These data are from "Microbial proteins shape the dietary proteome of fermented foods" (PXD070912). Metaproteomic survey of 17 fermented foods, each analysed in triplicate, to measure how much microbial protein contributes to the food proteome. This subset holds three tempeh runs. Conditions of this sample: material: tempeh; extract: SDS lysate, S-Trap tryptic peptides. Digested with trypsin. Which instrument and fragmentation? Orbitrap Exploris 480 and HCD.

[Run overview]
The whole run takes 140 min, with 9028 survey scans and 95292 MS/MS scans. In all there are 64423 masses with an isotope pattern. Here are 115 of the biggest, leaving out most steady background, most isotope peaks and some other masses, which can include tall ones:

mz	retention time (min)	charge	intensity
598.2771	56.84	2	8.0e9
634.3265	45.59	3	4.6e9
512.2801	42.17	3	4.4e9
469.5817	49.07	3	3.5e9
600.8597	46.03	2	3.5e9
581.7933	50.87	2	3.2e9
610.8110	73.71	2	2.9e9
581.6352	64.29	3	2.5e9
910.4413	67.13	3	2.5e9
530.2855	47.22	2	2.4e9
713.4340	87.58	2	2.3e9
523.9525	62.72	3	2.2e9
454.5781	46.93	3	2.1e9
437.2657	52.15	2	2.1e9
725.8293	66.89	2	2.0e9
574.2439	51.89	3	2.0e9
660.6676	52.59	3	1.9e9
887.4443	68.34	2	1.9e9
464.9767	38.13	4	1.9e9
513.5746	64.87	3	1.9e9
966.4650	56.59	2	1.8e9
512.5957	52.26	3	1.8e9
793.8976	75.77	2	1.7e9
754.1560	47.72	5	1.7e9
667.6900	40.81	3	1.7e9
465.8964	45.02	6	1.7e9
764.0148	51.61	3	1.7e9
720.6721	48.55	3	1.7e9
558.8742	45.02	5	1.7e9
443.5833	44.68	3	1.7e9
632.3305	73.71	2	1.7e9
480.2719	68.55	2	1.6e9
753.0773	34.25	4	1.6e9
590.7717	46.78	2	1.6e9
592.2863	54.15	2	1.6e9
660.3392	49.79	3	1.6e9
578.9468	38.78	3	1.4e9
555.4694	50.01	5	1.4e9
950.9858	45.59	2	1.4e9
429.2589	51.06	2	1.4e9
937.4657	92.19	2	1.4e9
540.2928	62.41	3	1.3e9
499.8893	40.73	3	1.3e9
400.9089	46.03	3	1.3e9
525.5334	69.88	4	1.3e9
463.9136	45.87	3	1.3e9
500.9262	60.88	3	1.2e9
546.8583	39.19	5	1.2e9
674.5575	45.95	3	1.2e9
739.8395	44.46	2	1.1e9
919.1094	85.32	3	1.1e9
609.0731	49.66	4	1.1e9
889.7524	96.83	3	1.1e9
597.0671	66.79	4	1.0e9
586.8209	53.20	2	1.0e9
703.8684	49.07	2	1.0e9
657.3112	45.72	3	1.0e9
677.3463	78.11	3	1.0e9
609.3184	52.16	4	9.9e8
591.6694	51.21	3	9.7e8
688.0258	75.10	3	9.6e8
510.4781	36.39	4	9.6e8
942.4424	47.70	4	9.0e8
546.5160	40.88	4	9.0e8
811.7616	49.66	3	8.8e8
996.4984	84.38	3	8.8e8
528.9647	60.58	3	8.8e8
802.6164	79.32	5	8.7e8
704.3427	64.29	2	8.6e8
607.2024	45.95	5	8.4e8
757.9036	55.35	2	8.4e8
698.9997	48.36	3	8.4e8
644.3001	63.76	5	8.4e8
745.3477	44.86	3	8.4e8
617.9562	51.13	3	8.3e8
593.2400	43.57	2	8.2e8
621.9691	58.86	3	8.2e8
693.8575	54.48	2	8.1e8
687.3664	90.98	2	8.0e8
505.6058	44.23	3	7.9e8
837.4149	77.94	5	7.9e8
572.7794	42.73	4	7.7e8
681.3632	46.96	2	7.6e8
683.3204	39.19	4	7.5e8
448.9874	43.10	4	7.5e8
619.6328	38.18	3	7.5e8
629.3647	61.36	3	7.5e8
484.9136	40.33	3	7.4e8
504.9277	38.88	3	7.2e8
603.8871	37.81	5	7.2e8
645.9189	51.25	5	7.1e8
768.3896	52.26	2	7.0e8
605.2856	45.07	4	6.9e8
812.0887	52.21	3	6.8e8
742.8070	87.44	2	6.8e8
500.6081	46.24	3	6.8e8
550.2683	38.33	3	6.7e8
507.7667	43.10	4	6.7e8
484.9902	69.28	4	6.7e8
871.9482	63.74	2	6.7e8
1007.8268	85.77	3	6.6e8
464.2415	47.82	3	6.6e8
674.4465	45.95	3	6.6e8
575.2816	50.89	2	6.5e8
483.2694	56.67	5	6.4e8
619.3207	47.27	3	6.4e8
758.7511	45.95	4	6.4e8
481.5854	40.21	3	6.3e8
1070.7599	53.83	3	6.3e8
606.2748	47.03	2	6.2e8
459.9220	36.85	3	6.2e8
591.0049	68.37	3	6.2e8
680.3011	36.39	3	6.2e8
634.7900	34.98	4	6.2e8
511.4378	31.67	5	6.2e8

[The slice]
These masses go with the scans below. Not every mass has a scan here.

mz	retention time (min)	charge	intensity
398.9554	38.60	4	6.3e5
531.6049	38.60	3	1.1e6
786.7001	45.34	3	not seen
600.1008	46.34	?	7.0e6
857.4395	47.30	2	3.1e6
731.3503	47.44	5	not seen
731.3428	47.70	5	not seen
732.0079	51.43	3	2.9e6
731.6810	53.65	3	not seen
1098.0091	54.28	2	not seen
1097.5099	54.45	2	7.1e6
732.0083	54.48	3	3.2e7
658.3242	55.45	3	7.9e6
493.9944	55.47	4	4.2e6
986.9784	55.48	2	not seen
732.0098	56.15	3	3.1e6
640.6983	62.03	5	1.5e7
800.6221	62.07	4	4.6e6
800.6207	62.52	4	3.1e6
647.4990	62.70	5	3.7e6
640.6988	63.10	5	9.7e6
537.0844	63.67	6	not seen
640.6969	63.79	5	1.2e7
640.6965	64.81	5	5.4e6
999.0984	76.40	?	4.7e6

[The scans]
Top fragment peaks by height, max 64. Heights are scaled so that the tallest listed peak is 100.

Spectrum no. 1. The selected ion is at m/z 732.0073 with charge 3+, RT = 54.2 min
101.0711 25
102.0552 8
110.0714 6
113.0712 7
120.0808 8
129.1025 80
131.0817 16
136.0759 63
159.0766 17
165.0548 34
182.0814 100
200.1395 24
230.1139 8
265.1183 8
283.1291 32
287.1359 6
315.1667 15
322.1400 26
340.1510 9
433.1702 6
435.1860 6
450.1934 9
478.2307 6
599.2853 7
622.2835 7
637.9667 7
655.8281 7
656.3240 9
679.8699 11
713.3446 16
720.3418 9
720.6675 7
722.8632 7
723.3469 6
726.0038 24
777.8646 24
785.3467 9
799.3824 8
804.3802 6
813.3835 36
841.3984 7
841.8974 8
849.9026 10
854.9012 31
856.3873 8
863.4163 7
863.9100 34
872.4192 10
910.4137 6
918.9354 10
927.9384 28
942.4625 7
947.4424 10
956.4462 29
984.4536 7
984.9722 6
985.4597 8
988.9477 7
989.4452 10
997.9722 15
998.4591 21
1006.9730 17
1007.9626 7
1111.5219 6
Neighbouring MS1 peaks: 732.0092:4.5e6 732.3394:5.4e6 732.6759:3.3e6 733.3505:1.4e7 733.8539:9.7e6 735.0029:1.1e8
Identified fragments: y1+ (182.08), y2+ (283.13), y3+ (340.15), b2+ (200.14), b3+ (315.17), b4+ (478.23), b6+ (622.28), b7+ (785.35), b8+ (856.39), b11++ (599.29), b12++ (655.83), b13++ (713.34), b14++ (777.86), b15++ (813.38), b16++ (863.91), b17++ (927.94), b18++ (956.45), b19++ (1006.97), y2-H2O+ (265.12), y3-H2O+ (322.14), b15-H2O++ (804.38), b16-H2O++ (854.90), b17-H2O++ (918.94), b18-H2O++ (947.44), b19-H2O++ (997.97), b19-NH3++ (998.46), parent-H2O+++ (726.00), int. GT-CO (131.08), int. GT (159.08), int. TQ (230.11), int. TQG (287.14), Imm-Q (101.07), Imm-E (102.06), Imm-Y (136.08), b12++ M+1 (656.32)
ID: AKDYGSYAQGRIN[Deamidated]EATQGTY - 95%

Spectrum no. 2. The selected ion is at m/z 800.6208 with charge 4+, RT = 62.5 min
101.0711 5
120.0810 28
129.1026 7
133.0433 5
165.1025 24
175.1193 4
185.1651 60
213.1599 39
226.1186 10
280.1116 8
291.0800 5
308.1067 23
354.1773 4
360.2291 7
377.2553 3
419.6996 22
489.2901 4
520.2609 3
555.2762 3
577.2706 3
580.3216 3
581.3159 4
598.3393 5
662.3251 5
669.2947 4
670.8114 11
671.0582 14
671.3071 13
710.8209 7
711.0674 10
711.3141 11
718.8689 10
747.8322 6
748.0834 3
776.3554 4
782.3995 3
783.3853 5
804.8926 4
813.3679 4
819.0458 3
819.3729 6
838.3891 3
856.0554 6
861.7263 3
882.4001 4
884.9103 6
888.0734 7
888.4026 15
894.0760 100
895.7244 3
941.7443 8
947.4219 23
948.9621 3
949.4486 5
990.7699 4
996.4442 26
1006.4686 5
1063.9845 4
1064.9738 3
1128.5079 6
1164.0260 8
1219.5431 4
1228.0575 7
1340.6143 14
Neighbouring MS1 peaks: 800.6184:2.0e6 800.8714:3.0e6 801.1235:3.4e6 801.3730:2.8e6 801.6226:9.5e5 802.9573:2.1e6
Identified fragments: y1+ (175.12), y4+ (489.29), y7+ (838.39), y7++ (419.70), y10++ (577.27), y12++ (662.33), y13++ (718.87), y15++ (804.89), y16++ (884.91), y17++ (948.96), y18++ (1006.47), y18+++ (671.31), y19++ (1063.98), y20++ (1128.51), y21++ (1164.03), y21+++ (776.36), y22++ (1228.06), y22+++ (819.05), y23+++ (861.73), y24++ (1340.61), y24+++ (894.08), y25+++ (947.42), y25++++ (710.82), y26+++ (996.44), b2+ (213.16), b3+ (360.23), b4+ (520.26), y22-NH3++ (1219.54), a2+ (185.17), int. PQ (226.12), int. FC[Carbamidomethyl]-CO (280.11), int. FC[Carbamidomethyl] (308.11), int. PQQ (354.18), Imm-Q (101.07), Imm-F (120.08), Imm-C(cam) (133.04), y25++++ M+1 (711.07), y25++++ M+2 (711.31), y22+++ M+1 (819.37)
ID: LVFC[Carbamidomethyl]PQQAEDDKC[Carbamidomethyl]GDIGISIDHD[Dehydrated]DGTRR - 35% or LVFC[Carbamidomethyl]PQQAEDDKC[Carbamidomethyl]GDIGISIDHDD[Dehydrated]GTRR - 35% or LVFC[Carbamidomethyl]PQQAEDDKC[Carbamidomethyl]GDIGISIDHDDGT[Dehydrated]RR - 10% or other - 20%
Positional isomers that this scan does not fully resolve.

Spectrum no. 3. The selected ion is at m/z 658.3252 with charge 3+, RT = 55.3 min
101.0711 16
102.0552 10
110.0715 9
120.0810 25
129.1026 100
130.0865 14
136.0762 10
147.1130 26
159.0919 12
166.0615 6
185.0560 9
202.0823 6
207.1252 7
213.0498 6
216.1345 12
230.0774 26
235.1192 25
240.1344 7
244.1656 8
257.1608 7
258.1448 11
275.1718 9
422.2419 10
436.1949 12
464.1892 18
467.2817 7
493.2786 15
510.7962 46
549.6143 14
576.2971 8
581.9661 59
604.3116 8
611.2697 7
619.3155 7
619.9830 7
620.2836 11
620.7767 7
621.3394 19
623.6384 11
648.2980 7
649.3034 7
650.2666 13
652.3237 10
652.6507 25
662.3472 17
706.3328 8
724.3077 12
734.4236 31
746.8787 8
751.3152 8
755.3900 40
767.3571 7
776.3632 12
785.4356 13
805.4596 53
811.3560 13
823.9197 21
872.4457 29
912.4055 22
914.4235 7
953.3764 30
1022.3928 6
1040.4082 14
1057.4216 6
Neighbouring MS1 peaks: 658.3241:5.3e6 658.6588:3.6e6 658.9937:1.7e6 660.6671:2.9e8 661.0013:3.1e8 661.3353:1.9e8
Identified fragments: y1+ (147.11), y2+ (275.17), y3+ (422.24), y4+ (493.28), y5+ (621.34), y6+ (734.42), y7+ (805.46), y8++ (467.28), y9++ (510.80), y12++ (662.35), y13++ (755.39), y14++ (823.92), y14+++ (549.61), y15++ (872.45), y15+++ (581.97), y16+++ (619.98), b2+ (230.08), b4+ (464.19), b5+ (650.27), b6+ (751.32), b8+ (953.38), b9+ (1040.41), b14++ (776.36), y1-H2O+ (129.10), y1-NH3+ (130.09), y2-H2O+ (257.16), y2-NH3+ (258.14), y5-NH3+ (604.31), y13-NH3++ (746.88), b2-NH3+ (213.05), b9-H2O+ (1022.39), b11-H2O++ (611.27), b14-H2O++ (767.36), a2+ (202.08), a4+ (436.19), parent-H2O+++ (652.32), parent-NH3+++ (652.65), int. PH-CO (207.13), int. SK (216.13), int. PH (235.12), int. PHWTSD (724.31), Imm-Q (101.07), Imm-H (110.07), Imm-F (120.08), Imm-W (159.09)
ID: DNPHWTSDSKALQAFQK - 99%

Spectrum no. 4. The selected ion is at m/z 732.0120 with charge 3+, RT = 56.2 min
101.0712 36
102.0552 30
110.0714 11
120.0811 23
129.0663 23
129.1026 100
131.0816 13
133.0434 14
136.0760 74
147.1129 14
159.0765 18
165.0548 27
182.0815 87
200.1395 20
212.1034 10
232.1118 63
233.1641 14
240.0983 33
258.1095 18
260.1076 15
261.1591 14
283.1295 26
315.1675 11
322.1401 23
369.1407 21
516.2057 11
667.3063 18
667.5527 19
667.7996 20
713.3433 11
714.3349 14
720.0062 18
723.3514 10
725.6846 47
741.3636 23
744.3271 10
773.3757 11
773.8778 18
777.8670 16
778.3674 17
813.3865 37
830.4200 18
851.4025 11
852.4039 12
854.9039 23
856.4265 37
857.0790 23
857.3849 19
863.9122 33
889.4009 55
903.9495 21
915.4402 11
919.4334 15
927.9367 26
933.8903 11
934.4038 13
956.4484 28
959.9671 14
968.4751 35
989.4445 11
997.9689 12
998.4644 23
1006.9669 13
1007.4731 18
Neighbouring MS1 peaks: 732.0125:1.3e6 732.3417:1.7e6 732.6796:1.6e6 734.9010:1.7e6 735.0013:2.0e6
The same precursor as scan 1, but 2 min later. Recurring here: that scan's b14++, b15++, b16++, b17++, b18++, b19++, y1+ and y2+.
Identified fragments: y1+ (182.08), y2+ (283.13), b2+ (200.14), b3+ (315.17), b13++ (713.34), b14++ (777.87), b15++ (813.39), b16++ (863.91), b17++ (927.94), b18++ (956.45), b19++ (1006.97), y3-H2O+ (322.14), b16-H2O++ (854.90), b19-H2O++ (997.97), b19-NH3++ (998.46), Imm-Q (101.07), Imm-E (102.06), Imm-Y (136.08), b14++ M+1 (778.37), b19++ M+1 (1007.47)
ID: AKDYGSYAQGRIN[Deamidated]EATQGTY - 55% or AKDYGSYAQ[Deamidated]GRINEATQGTY - 25% or other - 20%
Positional isomers that this scan does not fully resolve.

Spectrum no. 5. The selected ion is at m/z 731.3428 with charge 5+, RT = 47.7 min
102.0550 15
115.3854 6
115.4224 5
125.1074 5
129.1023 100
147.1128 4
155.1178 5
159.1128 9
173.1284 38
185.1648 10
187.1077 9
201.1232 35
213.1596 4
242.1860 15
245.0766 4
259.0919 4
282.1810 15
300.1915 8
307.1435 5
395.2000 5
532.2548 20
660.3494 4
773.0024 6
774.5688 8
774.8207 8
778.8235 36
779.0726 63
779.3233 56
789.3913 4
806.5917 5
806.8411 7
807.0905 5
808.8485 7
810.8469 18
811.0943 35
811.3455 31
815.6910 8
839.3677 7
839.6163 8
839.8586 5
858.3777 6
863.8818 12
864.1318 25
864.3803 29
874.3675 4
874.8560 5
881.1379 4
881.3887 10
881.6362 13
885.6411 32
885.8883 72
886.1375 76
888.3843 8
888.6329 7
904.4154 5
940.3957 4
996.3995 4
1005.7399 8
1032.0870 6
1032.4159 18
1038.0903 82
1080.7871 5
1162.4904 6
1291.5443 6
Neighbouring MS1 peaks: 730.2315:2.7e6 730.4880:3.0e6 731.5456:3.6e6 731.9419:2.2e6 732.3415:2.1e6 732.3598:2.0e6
Identified fragments: y1+ (147.11), y2+ (307.14), y4+ (532.25), y5+ (660.35), y6+ (789.39), y6++ (395.20), y7+ (904.42), y10+ (1291.54), y18+++ (773.00), y19+++ (815.69), y20+++ (858.38), b2+ (201.12), b3+ (300.19), y1-H2O+ (129.10), b3-H2O+ (282.18), a2+ (173.13), Imm-E (102.06)
ID: LSVIKPPTDEQQQRPQEEEEEEEDEKPQC[Carbamidomethyl]K - 90%

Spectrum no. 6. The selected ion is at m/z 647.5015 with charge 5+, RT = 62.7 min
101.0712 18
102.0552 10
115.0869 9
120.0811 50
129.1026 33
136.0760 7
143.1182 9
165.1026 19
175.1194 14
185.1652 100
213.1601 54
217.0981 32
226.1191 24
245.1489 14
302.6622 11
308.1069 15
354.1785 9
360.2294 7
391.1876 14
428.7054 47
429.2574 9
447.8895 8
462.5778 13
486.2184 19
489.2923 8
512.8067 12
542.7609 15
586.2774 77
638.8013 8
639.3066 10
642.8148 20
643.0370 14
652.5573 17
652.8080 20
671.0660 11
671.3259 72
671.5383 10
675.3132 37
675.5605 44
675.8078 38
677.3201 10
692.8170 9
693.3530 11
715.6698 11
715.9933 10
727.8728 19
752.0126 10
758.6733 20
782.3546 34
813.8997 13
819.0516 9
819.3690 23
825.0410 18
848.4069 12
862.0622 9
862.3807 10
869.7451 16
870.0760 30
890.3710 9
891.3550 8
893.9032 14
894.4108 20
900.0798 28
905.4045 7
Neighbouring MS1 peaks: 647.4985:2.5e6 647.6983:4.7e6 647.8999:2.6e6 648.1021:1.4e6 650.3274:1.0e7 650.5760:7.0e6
Identified fragments: y1+ (175.12), y4+ (489.29), y4++ (245.15), y5++ (302.66), y7++ (428.71), y8++ (486.22), y9++ (542.76), y10++ (586.28), y10+++ (391.19), y11++ (642.81), y12++ (671.33), y12+++ (447.89), y13++ (727.87), y15++ (813.90), y18+++ (677.32), y20+++ (758.67), y21+++ (782.35), y22+++ (825.04), y24+++ (905.40), b2+ (213.16), b3+ (360.23), b15++ (890.37), a2+ (185.17), int. FC[Carbamidomethyl] (308.11), Imm-Q (101.07), Imm-E (102.06), Imm-F (120.08)
ID: LVFC[Carbamidomethyl]P[Oxidation]QQAEDDKC[Carbamidomethyl]GDIGISIDHDDGTRR - 65% or other - 35%

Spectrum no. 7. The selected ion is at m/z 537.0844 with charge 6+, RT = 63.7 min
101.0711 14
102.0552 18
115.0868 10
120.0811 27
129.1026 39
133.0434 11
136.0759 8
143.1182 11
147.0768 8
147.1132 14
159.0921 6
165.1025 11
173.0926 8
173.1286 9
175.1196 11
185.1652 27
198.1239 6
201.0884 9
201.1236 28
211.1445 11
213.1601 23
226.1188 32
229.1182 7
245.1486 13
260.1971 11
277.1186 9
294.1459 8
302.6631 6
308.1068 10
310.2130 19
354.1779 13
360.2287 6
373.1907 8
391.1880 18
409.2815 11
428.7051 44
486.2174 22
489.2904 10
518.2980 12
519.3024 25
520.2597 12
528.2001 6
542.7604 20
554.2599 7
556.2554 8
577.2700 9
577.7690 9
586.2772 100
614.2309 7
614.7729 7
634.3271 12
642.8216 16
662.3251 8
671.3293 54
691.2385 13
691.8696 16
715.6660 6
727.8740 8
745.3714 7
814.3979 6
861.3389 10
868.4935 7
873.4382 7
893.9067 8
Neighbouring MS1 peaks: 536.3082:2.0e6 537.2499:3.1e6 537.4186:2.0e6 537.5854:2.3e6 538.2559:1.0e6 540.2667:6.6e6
Identified fragments: y1+ (175.12), y4+ (489.29), y4++ (245.15), y5++ (302.66), y7++ (428.71), y8++ (486.22), y9++ (542.76), y10++ (586.28), y10+++ (391.19), y11++ (642.82), y12++ (671.33), y13++ (727.87), y16++ (893.91), y19+++ (715.67), b2+ (213.16), b3+ (360.23), b4+ (520.26), b6+ (745.37), b7+ (873.44), y5-NH3++ (294.15), y10-H2O++ (577.27), y10-NH3++ (577.77), y12-H2O++ (662.33), a2+ (185.17), int. AE-CO (173.09), int. IS-CO (173.13), int. PQ-CO (198.12), int. AE (201.09), int. IS (201.12), int. PQ (226.12), int. DI (229.12), int. FC[Carbamidomethyl] (308.11), int. PQQ (354.18), int. PQQAE (554.26), Imm-Q (101.07), Imm-E (102.06), Imm-F (120.08), Imm-C(cam) (133.04)
ID: LVFC[Carbamidomethyl]PQQAEDDKC[Carbamidomethyl]GDIGISIDHDDGTRR - 99%

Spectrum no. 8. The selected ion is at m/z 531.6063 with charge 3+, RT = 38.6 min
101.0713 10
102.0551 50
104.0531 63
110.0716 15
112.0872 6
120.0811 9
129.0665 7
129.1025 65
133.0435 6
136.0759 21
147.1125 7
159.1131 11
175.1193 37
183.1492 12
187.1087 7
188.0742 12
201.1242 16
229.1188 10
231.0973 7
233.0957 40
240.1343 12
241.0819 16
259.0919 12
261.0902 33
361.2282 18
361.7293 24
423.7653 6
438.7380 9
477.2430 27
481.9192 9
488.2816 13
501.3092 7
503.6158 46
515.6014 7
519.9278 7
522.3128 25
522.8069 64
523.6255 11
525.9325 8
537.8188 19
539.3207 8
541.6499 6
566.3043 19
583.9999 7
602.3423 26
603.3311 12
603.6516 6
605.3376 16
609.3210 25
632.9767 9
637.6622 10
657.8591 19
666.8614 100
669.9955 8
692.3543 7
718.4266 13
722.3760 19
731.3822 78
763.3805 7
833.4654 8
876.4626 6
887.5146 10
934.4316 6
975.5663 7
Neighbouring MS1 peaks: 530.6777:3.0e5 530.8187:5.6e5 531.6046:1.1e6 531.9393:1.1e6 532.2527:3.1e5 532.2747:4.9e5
Identified fragments: y1+ (175.12), y5+ (477.24), y6+ (605.34), y7+ (718.43), y8++ (423.77), y9+ (975.57), y9++ (488.28), y10++ (537.82), y11++ (602.34), y12++ (666.86), y13++ (731.38), b2+ (261.09), y12-H2O++ (657.86), y13-H2O++ (722.38), a2+ (233.10), parent-NH3+++ (525.93), int. EV-CO (201.12), int. EV (229.12), int. EE-CO (231.10), int. EE-H2O (241.08), int. EE (259.09), Imm-E (102.06), Imm-M (104.05), Imm-R-NH3 (112.09)
ID: MEEEVEKLKGSASR - 99%

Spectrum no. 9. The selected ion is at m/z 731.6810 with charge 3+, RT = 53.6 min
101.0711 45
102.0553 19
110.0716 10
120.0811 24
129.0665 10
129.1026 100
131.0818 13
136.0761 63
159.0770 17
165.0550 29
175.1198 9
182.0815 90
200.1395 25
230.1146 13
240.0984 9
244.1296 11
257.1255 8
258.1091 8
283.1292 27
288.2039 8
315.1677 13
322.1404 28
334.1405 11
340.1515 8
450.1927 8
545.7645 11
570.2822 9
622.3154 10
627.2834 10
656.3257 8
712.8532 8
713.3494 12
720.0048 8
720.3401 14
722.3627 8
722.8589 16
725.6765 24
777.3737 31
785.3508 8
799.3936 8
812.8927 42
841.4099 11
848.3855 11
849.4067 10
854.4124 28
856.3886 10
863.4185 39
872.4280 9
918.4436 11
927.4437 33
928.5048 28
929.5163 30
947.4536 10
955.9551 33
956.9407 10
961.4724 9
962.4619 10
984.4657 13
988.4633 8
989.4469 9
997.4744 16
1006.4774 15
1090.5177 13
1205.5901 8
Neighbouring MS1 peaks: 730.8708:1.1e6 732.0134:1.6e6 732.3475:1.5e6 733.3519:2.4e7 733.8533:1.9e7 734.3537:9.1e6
Relative to scan 1, this peptide measures about 0.98 Da lighter. Shared peaks include that scan's b2+, b3+, b7+, b8+, y1+, y2+ and y3+. Shifted by that mass, divided by the ion's charge: scan 1's b13++ to 712.85, b14++ to 777.37, b15++ to 812.89, b16++ to 863.42, b17++ to 927.44.
Identified fragments: y1+ (182.08), y2+ (283.13), y3+ (340.15), b2+ (200.14), b3+ (315.17), b7+ (785.35), b8+ (856.39), b13++ (712.85), b14++ (777.37), b15++ (812.89), b16++ (863.42), b17++ (927.44), b18++ (955.96), b19++ (1006.48), y3-H2O+ (322.14), y16-H2O++ (849.41), b16-H2O++ (854.41), b17-H2O++ (918.44), b18-NH3++ (947.45), b19-H2O++ (997.47), parent-H2O+++ (725.68), int. GT-CO (131.08), int. GT (159.08), int. TQ (230.11), int. KD (244.13), int. AQG (257.13), Imm-Q (101.07), Imm-E (102.06), Imm-Y (136.08), b13++ M+1 (713.35)
ID: AKDYGSYAQGRINEATQGTY - 99%

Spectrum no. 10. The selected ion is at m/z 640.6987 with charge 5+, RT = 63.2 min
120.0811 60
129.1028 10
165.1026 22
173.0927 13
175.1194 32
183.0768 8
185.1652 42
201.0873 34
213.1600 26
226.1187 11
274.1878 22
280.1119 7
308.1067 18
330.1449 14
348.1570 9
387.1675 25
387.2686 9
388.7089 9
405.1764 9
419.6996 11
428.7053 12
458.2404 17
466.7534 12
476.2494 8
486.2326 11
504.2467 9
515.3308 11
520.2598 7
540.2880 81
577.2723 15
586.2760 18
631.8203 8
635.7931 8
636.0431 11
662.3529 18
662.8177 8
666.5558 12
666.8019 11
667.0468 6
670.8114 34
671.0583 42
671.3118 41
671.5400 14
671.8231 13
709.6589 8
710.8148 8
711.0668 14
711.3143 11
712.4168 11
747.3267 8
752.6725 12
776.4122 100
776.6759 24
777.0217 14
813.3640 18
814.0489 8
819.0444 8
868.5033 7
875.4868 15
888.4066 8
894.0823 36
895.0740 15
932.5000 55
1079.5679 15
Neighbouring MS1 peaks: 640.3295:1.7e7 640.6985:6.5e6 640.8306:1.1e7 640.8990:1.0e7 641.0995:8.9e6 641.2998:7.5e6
Identified fragments: nothing assigned
ID: unknown

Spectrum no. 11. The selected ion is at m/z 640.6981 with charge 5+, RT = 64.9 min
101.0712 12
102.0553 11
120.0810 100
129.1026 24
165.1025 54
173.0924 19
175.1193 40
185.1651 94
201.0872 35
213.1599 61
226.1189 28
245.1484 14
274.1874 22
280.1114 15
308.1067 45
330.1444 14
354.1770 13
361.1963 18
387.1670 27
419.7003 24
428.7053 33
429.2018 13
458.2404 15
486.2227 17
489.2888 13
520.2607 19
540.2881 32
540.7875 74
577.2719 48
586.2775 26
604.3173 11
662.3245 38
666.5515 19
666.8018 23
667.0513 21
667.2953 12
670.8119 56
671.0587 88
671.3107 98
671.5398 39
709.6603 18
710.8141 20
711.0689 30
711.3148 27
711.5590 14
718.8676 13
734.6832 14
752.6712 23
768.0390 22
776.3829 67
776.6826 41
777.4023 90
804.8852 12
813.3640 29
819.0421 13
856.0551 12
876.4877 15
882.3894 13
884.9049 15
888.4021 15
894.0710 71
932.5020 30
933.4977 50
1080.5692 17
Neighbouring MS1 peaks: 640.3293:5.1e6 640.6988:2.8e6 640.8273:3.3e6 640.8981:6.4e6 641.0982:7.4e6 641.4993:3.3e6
Against scan 7, the neutral mass is about 18.01 Da lighter. Recurring here: scan 7's b2+, b4+, y1+, y4+, y4++, y7++ and y8++. Moved by the same mass, divided by the ion's charge: that scan's y10++ to 577.27, y12++ to 662.32, y13++ to 718.87, y16++ to 884.90, y19+++ to 709.66.
Identified fragments: y1+ (175.12), y4+ (489.29), y4++ (245.15), y5+ (604.32), y7++ (428.71), y8++ (486.22), y10++ (577.27), y12++ (662.32), y13++ (718.87), y14++ (776.38), y15++ (804.89), y16++ (884.90), y18+++ (671.31), y19+++ (709.66), y20+++ (752.67), y22+++ (819.04), y24+++ (894.07), b2+ (213.16), b4+ (520.26), y7-H2O++ (419.70), a2+ (185.17), int. AE-CO (173.09), int. AE (201.09), int. PQ (226.12), int. FC[Carbamidomethyl]-CO (280.11), int. FC[Carbamidomethyl] (308.11), int. PQQ (354.18), Imm-Q (101.07), Imm-E (102.06), Imm-F (120.08)
ID: LVFC[Carbamidomethyl]PQQAEDDKC[Carbamidomethyl]GDIGIS[Dehydrated]IDHDDGTRR - 60% or LVFC[Carbamidomethyl]PQQAEDDKC[Carbamidomethyl]GDIGISID[Dehydrated]HDDGTRR - 15% or LVFC[Carbamidomethyl]PQQAEDDKC[Carbamidomethyl]GDIGISIDHD[Dehydrated]DGTRR - 15% or other - 10%
Positional isomers that this scan does not fully resolve.

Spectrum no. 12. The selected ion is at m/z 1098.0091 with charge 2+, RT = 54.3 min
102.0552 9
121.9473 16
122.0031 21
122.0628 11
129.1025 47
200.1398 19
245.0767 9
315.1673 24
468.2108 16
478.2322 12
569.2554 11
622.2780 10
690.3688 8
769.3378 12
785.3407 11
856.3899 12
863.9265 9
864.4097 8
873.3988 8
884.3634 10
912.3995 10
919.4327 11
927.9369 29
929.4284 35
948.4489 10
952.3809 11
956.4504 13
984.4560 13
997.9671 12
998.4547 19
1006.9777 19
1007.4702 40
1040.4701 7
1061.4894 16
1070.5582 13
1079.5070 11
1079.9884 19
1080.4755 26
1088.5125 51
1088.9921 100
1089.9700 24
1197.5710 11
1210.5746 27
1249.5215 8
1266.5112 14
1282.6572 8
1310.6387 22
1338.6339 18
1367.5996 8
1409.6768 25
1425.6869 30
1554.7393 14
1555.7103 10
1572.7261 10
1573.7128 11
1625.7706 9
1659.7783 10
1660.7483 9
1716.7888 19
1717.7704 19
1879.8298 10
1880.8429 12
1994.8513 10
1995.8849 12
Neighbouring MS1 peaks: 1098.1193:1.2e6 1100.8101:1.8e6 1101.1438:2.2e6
Identified fragments: y4+ (468.21), y5+ (569.26), y7+ (769.34), y8+ (884.36), y11+ (1210.57), y12+ (1338.63), y13+ (1409.68), y14+ (1572.73), y15+ (1659.78), y16+ (1716.79), y17+ (1879.83), y18+ (1994.85), b2+ (200.14), b3+ (315.17), b4+ (478.23), b6+ (622.28), b7+ (785.34), b8+ (856.39), b9+ (984.46), b11+ (1197.57), b12+ (1310.64), b13+ (1425.69), b14+ (1554.74), b15+ (1625.77), b17++ (927.94), b18++ (956.45), b19++ (1006.98), y14-NH3+ (1555.71), b17-NH3++ (919.43), b19-NH3+ (1995.88), b19-H2O++ (997.97), b19-NH3++ (998.45), a12+ (1282.66), parent-H2O++ (1088.51), parent-NH3++ (1088.99), int. N[Deamidated]E (245.08), Imm-E (102.06), y17+ M+1 (1880.84)
ID: AKDYGSYAQGRIN[Deamidated]EATQGTY selected as M+1 - 90%

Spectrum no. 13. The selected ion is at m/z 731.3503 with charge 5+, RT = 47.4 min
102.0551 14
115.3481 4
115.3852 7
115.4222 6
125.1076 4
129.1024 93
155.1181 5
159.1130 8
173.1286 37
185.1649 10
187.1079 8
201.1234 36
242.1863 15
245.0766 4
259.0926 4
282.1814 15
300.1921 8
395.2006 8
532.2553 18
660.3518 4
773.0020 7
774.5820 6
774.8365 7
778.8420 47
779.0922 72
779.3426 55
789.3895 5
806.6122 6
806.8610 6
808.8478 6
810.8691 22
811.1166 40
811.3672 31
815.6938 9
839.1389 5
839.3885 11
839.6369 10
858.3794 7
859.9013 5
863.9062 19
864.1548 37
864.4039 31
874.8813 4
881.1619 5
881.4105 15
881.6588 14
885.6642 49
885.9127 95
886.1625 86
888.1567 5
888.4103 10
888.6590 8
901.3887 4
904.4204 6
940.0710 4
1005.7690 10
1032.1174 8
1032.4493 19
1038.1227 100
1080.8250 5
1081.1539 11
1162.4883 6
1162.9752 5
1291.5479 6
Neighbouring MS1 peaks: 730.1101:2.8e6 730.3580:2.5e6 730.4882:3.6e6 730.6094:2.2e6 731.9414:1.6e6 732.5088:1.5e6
The same precursor as scan 5 and at about the same time. The peaks in common include that scan's y5+, y6+, y6++, y7+, y10+, y18+++, y19+++ and y20+++.
Identified fragments: y4+ (532.26), y5+ (660.35), y6+ (789.39), y6++ (395.20), y7+ (904.42), y10+ (1291.55), y18+++ (773.00), y19+++ (815.69), y20+++ (858.38), y21+++ (901.39), y24+++ (1005.77), y25+++ (1038.12), b2+ (201.12), b3+ (300.19), y1-H2O+ (129.10), b3-H2O+ (282.18), a2+ (173.13), Imm-E (102.06)
ID: LSVIKPPTDEQQQRPQEEEEEEEDEKPQC[Carbamidomethyl]K - 99%

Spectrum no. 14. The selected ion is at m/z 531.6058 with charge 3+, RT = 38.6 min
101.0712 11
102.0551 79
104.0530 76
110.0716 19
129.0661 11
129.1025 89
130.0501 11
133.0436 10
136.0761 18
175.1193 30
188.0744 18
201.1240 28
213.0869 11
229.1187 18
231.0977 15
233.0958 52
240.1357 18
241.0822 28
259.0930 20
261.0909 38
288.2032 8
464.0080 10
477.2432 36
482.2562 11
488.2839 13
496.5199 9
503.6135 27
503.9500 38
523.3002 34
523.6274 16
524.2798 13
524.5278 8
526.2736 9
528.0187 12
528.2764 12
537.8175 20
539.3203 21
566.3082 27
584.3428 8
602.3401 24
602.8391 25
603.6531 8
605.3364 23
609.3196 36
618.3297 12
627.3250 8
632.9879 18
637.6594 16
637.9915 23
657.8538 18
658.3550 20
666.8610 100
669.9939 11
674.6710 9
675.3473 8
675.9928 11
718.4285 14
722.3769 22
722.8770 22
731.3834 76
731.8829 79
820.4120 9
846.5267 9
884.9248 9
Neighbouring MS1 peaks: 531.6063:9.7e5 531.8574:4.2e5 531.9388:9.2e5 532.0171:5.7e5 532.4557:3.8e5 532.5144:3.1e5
The same precursor as scan 8 and at about the same time. Shared peaks include scan 8's y5+, y6+, y7+, y9++, y10++, y11++, y12++ and y13++.
Identified fragments: y1+ (175.12), y5+ (477.24), y6+ (605.34), y7+ (718.43), y9++ (488.28), y10++ (537.82), y11++ (602.34), y12++ (666.86), y13++ (731.38), b2+ (261.09), y12-H2O++ (657.85), y13-H2O++ (722.38), a2+ (233.10), Imm-E (102.06), Imm-M (104.05), y11++ M+1 (602.84), y12-H2O++ M+1 (658.36), y13-H2O++ M+1 (722.88), y13++ M+1 (731.88)
ID: MEEEVEKLKGSASR - 99%

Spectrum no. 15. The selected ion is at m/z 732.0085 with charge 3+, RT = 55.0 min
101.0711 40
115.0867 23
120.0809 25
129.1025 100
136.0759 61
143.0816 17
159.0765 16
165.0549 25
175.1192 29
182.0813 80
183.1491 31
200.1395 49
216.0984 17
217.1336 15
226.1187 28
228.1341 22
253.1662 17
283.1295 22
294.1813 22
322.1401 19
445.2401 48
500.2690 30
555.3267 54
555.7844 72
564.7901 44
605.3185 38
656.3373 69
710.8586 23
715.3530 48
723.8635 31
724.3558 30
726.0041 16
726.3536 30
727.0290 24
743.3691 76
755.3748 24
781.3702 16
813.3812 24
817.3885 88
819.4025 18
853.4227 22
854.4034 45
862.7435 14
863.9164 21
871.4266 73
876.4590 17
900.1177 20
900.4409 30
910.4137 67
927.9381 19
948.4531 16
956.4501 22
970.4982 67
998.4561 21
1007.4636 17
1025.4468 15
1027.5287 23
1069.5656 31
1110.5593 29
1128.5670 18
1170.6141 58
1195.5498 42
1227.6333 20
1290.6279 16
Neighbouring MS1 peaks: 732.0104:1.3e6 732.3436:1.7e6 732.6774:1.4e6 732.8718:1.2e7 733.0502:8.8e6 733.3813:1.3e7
Same precursor as scan 1. Recurring here: scan 1's b2+, b15++, b16++, b17++, b18++, y1+ and y2+.
Identified fragments: y1+ (182.08), y2+ (283.13), b2+ (200.14), b15++ (813.38), b16++ (863.92), b17++ (927.94), b18++ (956.45), y3-H2O+ (322.14), b19-NH3++ (998.46), parent-H2O+++ (726.00), Imm-Q (101.07), Imm-Y (136.08)
ID: AKDYGSYAQGRIN[Deamidated]EATQGTY - 65% or AKDYGSYAQ[Deamidated]GRINEATQGTY - 20% or other - 15%
Positional isomers that this scan does not fully resolve.

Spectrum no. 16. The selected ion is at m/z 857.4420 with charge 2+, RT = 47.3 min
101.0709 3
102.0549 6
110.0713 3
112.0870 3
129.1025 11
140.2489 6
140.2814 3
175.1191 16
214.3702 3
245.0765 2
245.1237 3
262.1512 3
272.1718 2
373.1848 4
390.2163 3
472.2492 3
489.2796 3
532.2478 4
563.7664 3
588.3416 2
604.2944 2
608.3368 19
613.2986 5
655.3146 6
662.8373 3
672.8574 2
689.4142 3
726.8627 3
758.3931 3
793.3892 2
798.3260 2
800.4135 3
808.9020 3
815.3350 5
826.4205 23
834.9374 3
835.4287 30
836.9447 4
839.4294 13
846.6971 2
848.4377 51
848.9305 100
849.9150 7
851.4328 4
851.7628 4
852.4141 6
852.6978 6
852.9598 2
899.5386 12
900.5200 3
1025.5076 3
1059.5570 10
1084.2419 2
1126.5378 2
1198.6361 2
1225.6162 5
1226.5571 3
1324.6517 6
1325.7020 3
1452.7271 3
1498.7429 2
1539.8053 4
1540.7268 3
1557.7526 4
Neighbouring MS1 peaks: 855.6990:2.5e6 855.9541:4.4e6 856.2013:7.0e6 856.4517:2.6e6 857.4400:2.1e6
Identified fragments: y1+ (175.12), y2+ (262.15), y3+ (390.22), y4+ (489.28), y5+ (588.34), y8+ (899.54), y9+ (1059.56), y10++ (608.34), y11++ (672.86), y13++ (758.39), y14++ (808.90), b6+ (655.31), b7+ (815.34), b10+ (1126.54), b10++ (563.77), b11+ (1225.62), b11++ (613.30), b12+ (1324.65), b12++ (662.84), b13+ (1452.73), b13++ (726.86), y2-NH3+ (245.12), y3-NH3+ (373.18), y4-NH3+ (472.25), y10-NH3+ (1198.64), y13-NH3+ (1498.74), y14-NH3++ (800.41), b7-NH3+ (798.33), b11-H2O++ (604.29), parent-H2O++ (848.44), parent-NH3++ (848.93), Imm-Q (101.07), Imm-E (102.05), Imm-R-NH3 (112.09)
ID: PTGNERC[Carbamidomethyl]PLTVVQSR - 99%

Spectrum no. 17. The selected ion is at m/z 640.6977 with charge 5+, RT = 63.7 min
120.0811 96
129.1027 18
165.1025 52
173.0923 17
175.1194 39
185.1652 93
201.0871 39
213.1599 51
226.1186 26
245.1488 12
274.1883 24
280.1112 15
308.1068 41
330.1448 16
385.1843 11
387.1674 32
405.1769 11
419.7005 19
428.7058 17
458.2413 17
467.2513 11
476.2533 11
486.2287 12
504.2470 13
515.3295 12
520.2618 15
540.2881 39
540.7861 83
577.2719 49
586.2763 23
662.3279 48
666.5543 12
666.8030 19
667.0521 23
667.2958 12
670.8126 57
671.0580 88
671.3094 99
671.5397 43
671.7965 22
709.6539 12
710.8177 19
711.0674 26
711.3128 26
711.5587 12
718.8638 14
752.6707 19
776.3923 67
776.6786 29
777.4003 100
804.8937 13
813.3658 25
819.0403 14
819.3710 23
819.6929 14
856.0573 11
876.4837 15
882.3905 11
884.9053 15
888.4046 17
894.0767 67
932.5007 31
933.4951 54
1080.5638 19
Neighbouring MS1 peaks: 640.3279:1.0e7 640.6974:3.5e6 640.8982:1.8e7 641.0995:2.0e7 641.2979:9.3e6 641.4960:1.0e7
Identified fragments: y1+ (175.12), y4++ (245.15), y7++ (428.71), y10++ (577.27), y10+++ (385.18), y12++ (662.33), y13++ (718.86), y14++ (776.39), y15++ (804.89), y16++ (884.91), y18+++ (671.31), y19+++ (709.65), y20+++ (752.67), y22+++ (819.04), y24+++ (894.08), b2+ (213.16), b4+ (520.26), y7-H2O++ (419.70), a2+ (185.17), Imm-F (120.08), y22+++ M+1 (819.37)
ID: LVFC[Carbamidomethyl]PQQAEDDKC[Carbamidomethyl]GDIGIS[Dehydrated]IDHDDGTRR - 30% or LVFC[Carbamidomethyl]PQQAEDDKC[Carbamidomethyl]GDIGISID[Dehydrated]HDDGTRR - 15% or LVFC[Carbamidomethyl]PQQAEDDKC[Carbamidomethyl]GDIGISIDHD[Dehydrated]DGTRR - 15% or LVFC[Carbamidomethyl]PQQAEDDKC[Carbamidomethyl]GDIGISIDHDD[Dehydrated]GTRR - 15% or other - 25%
Positional isomers that this scan does not fully resolve.

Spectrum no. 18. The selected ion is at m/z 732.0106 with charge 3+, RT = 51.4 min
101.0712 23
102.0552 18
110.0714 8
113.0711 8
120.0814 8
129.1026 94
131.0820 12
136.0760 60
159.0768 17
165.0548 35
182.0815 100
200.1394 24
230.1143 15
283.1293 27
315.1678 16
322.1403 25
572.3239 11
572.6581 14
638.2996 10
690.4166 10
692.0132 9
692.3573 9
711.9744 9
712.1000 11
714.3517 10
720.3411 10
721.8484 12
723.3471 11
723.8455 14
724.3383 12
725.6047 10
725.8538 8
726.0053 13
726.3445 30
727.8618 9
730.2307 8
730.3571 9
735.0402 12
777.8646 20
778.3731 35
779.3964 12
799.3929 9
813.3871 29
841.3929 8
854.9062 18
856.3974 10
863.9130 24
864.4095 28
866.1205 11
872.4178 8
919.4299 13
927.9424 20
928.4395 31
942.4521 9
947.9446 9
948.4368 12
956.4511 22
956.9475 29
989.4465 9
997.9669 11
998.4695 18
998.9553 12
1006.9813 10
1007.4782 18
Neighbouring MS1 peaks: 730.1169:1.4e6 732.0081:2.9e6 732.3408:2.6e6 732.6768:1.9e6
Identified fragments: y1+ (182.08), y2+ (283.13), b2+ (200.14), b3+ (315.17), b8+ (856.40), b14++ (777.86), b15++ (813.39), b16++ (863.91), b17++ (927.94), b18++ (956.45), b19++ (1006.98), y3-H2O+ (322.14), y14-NH3++ (778.37), y18-NH3++ (989.45), b16-H2O++ (854.91), b17-NH3++ (919.43), b18-NH3++ (947.94), b19-H2O++ (997.97), b19-NH3++ (998.47), parent-H2O+++ (726.01), parent-NH3+++ (726.34), int. GT-CO (131.08), int. GT (159.08), int. TQ (230.11), Imm-Q (101.07), Imm-E (102.06), Imm-Y (136.08), b16++ M+1 (864.41), b17++ M+1 (928.44), b18++ M+1 (956.95), b19++ M+1 (1007.48)
ID: AKDYGSYAQGRIN[Deamidated]EATQGTY - 30% or AKDYGSYAQ[Deamidated]GRINEATQGTY - 10% or other - 60%
Positional isomers that this scan does not fully resolve.

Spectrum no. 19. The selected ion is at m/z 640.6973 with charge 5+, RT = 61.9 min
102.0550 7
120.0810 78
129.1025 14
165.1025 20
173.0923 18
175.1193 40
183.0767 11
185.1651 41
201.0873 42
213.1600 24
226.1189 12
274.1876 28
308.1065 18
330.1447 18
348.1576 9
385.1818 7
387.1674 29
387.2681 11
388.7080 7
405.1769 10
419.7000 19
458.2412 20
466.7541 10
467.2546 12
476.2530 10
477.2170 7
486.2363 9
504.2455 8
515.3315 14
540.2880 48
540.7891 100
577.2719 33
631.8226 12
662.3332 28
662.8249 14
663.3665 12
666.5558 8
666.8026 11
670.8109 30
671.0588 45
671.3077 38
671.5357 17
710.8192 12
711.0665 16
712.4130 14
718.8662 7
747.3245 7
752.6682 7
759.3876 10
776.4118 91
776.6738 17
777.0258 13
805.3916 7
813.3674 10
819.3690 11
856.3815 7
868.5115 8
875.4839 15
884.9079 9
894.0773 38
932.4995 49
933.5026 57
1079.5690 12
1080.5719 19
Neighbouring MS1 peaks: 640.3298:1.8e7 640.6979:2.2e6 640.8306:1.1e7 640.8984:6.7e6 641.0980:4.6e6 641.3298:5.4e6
Identified fragments: y1+ (175.12), y7++ (419.70), y8++ (477.22), y10++ (577.27), y10+++ (385.18), y12++ (662.33), y13++ (718.87), y16++ (884.91), y18+++ (671.31), y20+++ (752.67), y24+++ (894.08), b2+ (213.16), a2+ (185.17), Imm-E (102.06), Imm-F (120.08)
ID: LVFC[Carbamidomethyl]PQQAEDDKC[Carbamidomethyl]GDIGISIDHDDGT[Dehydrated]RR - 20% or LVFC[Carbamidomethyl]PQQAEDDKC[Carbamidomethyl]GDIGISIDHDD[Dehydrated]GTRR - 10% or LVFC[Carbamidomethyl]PQQAEDDKC[Carbamidomethyl]GDIGISIDHD[Dehydrated]DGTRR - 10% or other - 60%
Positional isomers that this scan does not fully resolve.

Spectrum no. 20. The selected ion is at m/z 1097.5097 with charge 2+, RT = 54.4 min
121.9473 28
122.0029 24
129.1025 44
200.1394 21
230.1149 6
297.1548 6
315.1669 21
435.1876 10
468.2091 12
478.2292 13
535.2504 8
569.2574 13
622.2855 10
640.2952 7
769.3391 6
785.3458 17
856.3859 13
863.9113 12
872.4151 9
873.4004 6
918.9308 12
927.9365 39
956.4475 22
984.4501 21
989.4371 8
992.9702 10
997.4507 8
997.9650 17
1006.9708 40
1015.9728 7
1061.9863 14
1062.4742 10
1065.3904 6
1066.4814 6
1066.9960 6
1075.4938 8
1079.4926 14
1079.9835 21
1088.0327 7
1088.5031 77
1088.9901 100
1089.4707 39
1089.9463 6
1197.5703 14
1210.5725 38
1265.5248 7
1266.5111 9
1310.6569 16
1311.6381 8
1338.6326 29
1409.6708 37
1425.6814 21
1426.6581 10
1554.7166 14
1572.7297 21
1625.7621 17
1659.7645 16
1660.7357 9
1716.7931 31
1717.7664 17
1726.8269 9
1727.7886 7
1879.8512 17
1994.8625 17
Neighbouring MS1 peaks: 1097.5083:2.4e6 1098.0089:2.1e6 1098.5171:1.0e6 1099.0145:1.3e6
Same neutral mass as scan 1, in a different charge state and at about the same time. Shared peaks include that scan's b4+, b6+, b7+, b8+, b16++, b17++, b18++ and b19++.
Identified fragments: y4+ (468.21), y5+ (569.26), y6+ (640.30), y7+ (769.34), y9+ (997.45), y11+ (1210.57), y12+ (1338.63), y13+ (1409.67), y14+ (1572.73), y15+ (1659.76), y16+ (1716.79), y17+ (1879.85), y18+ (1994.86), y19++ (1061.99), b2+ (200.14), b3+ (315.17), b4+ (478.23), b5+ (535.25), b6+ (622.29), b7+ (785.35), b8+ (856.39), b9+ (984.45), b11+ (1197.57), b12+ (1310.66), b13+ (1425.68), b14+ (1554.72), b15+ (1625.76), b16++ (863.91), b17++ (927.94), b18++ (956.45), b19++ (1006.97), y18-NH3++ (989.44), b3-H2O+ (297.15), b17-H2O++ (918.93), b19-H2O++ (997.97), parent-H2O++ (1088.50), parent-NH3++ (1088.99), int. TQ (230.11)
ID: AKDYGSYAQGRIN[Deamidated]EATQGTY - 95%

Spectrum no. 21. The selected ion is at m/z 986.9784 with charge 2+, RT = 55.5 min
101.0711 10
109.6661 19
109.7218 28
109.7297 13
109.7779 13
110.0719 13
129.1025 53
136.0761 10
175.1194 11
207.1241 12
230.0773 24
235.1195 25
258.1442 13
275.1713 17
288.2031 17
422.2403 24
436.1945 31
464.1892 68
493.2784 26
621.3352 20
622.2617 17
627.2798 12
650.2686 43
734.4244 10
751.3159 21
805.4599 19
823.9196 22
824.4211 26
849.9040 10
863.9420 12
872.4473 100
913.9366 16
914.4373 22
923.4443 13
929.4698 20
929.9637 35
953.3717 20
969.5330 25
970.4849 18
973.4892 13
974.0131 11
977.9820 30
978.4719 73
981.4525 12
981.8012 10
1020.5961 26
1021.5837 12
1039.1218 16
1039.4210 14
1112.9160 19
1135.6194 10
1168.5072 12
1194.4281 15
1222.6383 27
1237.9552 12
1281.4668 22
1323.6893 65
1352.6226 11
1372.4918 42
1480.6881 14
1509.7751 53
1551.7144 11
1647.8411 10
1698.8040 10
The same neutral mass as scan 3, in a different charge state and at about the same time. Shared peaks include scan 3's y2+, y3+, y4+, y5+, y6+, y7+, y14++ and y15++.
Identified fragments: y2+ (275.17), y3+ (422.24), y4+ (493.28), y5+ (621.34), y6+ (734.42), y7+ (805.46), y9+ (1020.60), y10+ (1135.62), y11+ (1222.64), y12+ (1323.69), y13+ (1509.78), y14++ (823.92), y15++ (872.45), y16++ (929.47), b2+ (230.08), b4+ (464.19), b5+ (650.27), b6+ (751.32), b8+ (953.37), b10+ (1168.51), b12+ (1352.62), b13+ (1480.69), b14+ (1551.71), b15+ (1698.80), b15++ (849.90), b16++ (913.94), y1-H2O+ (129.10), y2-NH3+ (258.14), y15-NH3++ (863.94), a4+ (436.19), parent-H2O++ (977.98), parent-NH3++ (978.47), int. PH-CO (207.12), int. PH (235.12), Imm-Q (101.07), Imm-H (110.07), y14++ M+1 (824.42), b16++ M+1 (914.44), y16++ M+1 (929.96)
ID: DNPHWTSDSKALQAFQK - 99%

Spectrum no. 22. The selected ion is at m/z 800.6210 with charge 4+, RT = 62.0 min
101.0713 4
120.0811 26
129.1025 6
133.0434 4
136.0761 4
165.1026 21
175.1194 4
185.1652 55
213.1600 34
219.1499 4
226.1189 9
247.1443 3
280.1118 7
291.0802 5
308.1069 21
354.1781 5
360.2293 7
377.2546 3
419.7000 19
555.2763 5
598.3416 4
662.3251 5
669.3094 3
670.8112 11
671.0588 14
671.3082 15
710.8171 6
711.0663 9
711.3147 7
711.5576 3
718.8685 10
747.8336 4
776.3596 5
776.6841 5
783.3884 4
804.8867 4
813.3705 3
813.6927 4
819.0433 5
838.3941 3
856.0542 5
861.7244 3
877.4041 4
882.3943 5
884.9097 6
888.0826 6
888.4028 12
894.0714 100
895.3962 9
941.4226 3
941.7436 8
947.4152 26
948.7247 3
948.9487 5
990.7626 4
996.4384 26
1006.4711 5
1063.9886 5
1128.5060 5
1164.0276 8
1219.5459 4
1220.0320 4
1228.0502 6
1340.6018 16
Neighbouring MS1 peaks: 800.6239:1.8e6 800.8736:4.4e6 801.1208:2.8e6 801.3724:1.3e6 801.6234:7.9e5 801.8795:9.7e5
Identified fragments: y1+ (175.12), y7+ (838.39), y7++ (419.70), y12++ (662.33), y13++ (718.87), y15++ (804.89), y16++ (884.91), y17++ (948.95), y18++ (1006.47), y18+++ (671.31), y19++ (1063.99), y20++ (1128.51), y21++ (1164.03), y21+++ (776.36), y22++ (1228.05), y22+++ (819.04), y23+++ (861.72), y24++ (1340.60), y24+++ (894.07), y25+++ (947.42), y25++++ (710.82), y26+++ (996.44), b2+ (213.16), b3+ (360.23), y22-NH3++ (1219.55), a2+ (185.17), int. VF-CO (219.15), int. PQ (226.12), int. VF (247.14), int. FC[Carbamidomethyl]-CO (280.11), int. FC[Carbamidomethyl] (308.11), int. PQQ (354.18), Imm-Q (101.07), Imm-F (120.08), Imm-C(cam) (133.04), y25++++ M+1 (711.07), y25++++ M+2 (711.31)
ID: LVFC[Carbamidomethyl]PQQAEDDKC[Carbamidomethyl]GDIGISIDHDDGT[Dehydrated]RR - 45% or LVFC[Carbamidomethyl]PQQAEDDKC[Carbamidomethyl]GDIGISIDHDD[Dehydrated]GTRR - 20% or LVFC[Carbamidomethyl]PQQAEDDKC[Carbamidomethyl]GDIGISIDHD[Dehydrated]DGTRR - 20% or other - 15%
Positional isomers that this scan does not fully resolve.

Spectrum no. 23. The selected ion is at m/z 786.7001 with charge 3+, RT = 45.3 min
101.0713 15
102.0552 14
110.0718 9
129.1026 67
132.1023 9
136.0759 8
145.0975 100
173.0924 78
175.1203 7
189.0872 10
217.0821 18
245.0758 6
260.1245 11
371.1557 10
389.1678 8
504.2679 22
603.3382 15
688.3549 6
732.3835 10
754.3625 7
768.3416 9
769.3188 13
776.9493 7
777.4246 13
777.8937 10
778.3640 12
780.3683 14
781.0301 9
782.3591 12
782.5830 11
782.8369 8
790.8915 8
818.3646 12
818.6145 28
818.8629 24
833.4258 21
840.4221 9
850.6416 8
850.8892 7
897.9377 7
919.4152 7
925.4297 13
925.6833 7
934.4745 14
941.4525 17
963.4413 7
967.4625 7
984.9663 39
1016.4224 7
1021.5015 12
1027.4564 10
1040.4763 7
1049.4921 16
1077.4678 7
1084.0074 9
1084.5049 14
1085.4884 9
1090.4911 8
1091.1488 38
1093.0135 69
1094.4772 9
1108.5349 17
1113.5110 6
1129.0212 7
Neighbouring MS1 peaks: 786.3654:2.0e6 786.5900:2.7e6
Identified fragments: y1+ (132.10), y4+ (504.27), y5+ (603.34), y6+ (732.38), y7+ (833.43), y8+ (934.47), y9+ (1021.50), y10+ (1108.53), y14++ (790.89), y15++ (840.42), y16++ (897.94), y17++ (941.45), y18++ (984.97), y19++ (1049.49), y20++ (1093.01), b2+ (173.09), b3+ (260.12), b4+ (389.17), b21++ (1113.51), y20-H2O++ (1084.01), y20-NH3++ (1084.50), b4-H2O+ (371.16), b20-NH3++ (1040.48), a2+ (145.10), parent-H2O+++ (780.37), int. ST (189.09), int. SE (217.08), int. DE (245.08), Imm-Q (101.07), Imm-E (102.06)
ID: TASESSDVKESQSSTTEVKDEL selected as M+1 - 99%

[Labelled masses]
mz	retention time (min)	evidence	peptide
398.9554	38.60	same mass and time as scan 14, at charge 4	MEEEVEKLKGSASR
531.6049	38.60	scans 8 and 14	MEEEVEKLKGSASR
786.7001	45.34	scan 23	TASESSDVKESQSSTTEVKDEL selected as M+1
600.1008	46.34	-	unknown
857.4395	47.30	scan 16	PTGNERC[Carbamidomethyl]PLTVVQSR
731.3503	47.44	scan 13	LSVIKPPTDEQQQRPQEEEEEEEDEKPQC[Carbamidomethyl]K
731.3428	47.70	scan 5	LSVIKPPTDEQQQRPQEEEEEEEDEKPQC[Carbamidomethyl]K
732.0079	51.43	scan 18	AKDYGSYAQGRIN[Deamidated]EATQGTY (only a guess)
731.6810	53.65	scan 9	AKDYGSYAQGRINEATQGTY
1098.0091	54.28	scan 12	AKDYGSYAQGRIN[Deamidated]EATQGTY selected as M+1
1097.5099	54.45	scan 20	AKDYGSYAQGRIN[Deamidated]EATQGTY
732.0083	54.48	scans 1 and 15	AKDYGSYAQGRIN[Deamidated]EATQGTY
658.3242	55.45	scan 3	DNPHWTSDSKALQAFQK
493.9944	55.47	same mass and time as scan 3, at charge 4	DNPHWTSDSKALQAFQK
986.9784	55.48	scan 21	DNPHWTSDSKALQAFQK
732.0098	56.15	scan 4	AKDYGSYAQGRIN[Deamidated]EATQGTY (uncertain)
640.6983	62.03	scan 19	LVFC[Carbamidomethyl]PQQAEDDKC[Carbamidomethyl]GDIGISIDHDDGT[Dehydrated]RR (only a guess)
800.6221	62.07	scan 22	LVFC[Carbamidomethyl]PQQAEDDKC[Carbamidomethyl]GDIGISIDHDDGT[Dehydrated]RR (site uncertain)
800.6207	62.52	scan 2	LVFC[Carbamidomethyl]PQQAEDDKC[Carbamidomethyl]GDIGISIDHD[Dehydrated]DGTRR (site uncertain)
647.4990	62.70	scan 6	LVFC[Carbamidomethyl]P[Oxidation]QQAEDDKC[Carbamidomethyl]GDIGISIDHDDGTRR (uncertain)
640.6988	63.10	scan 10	unknown
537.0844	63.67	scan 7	LVFC[Carbamidomethyl]PQQAEDDKC[Carbamidomethyl]GDIGISIDHDDGTRR
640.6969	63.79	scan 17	LVFC[Carbamidomethyl]PQQAEDDKC[Carbamidomethyl]GDIGIS[Dehydrated]IDHDDGTRR (only a guess)
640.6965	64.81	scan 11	LVFC[Carbamidomethyl]PQQAEDDKC[Carbamidomethyl]GDIGIS[Dehydrated]IDHDDGTRR (site uncertain)
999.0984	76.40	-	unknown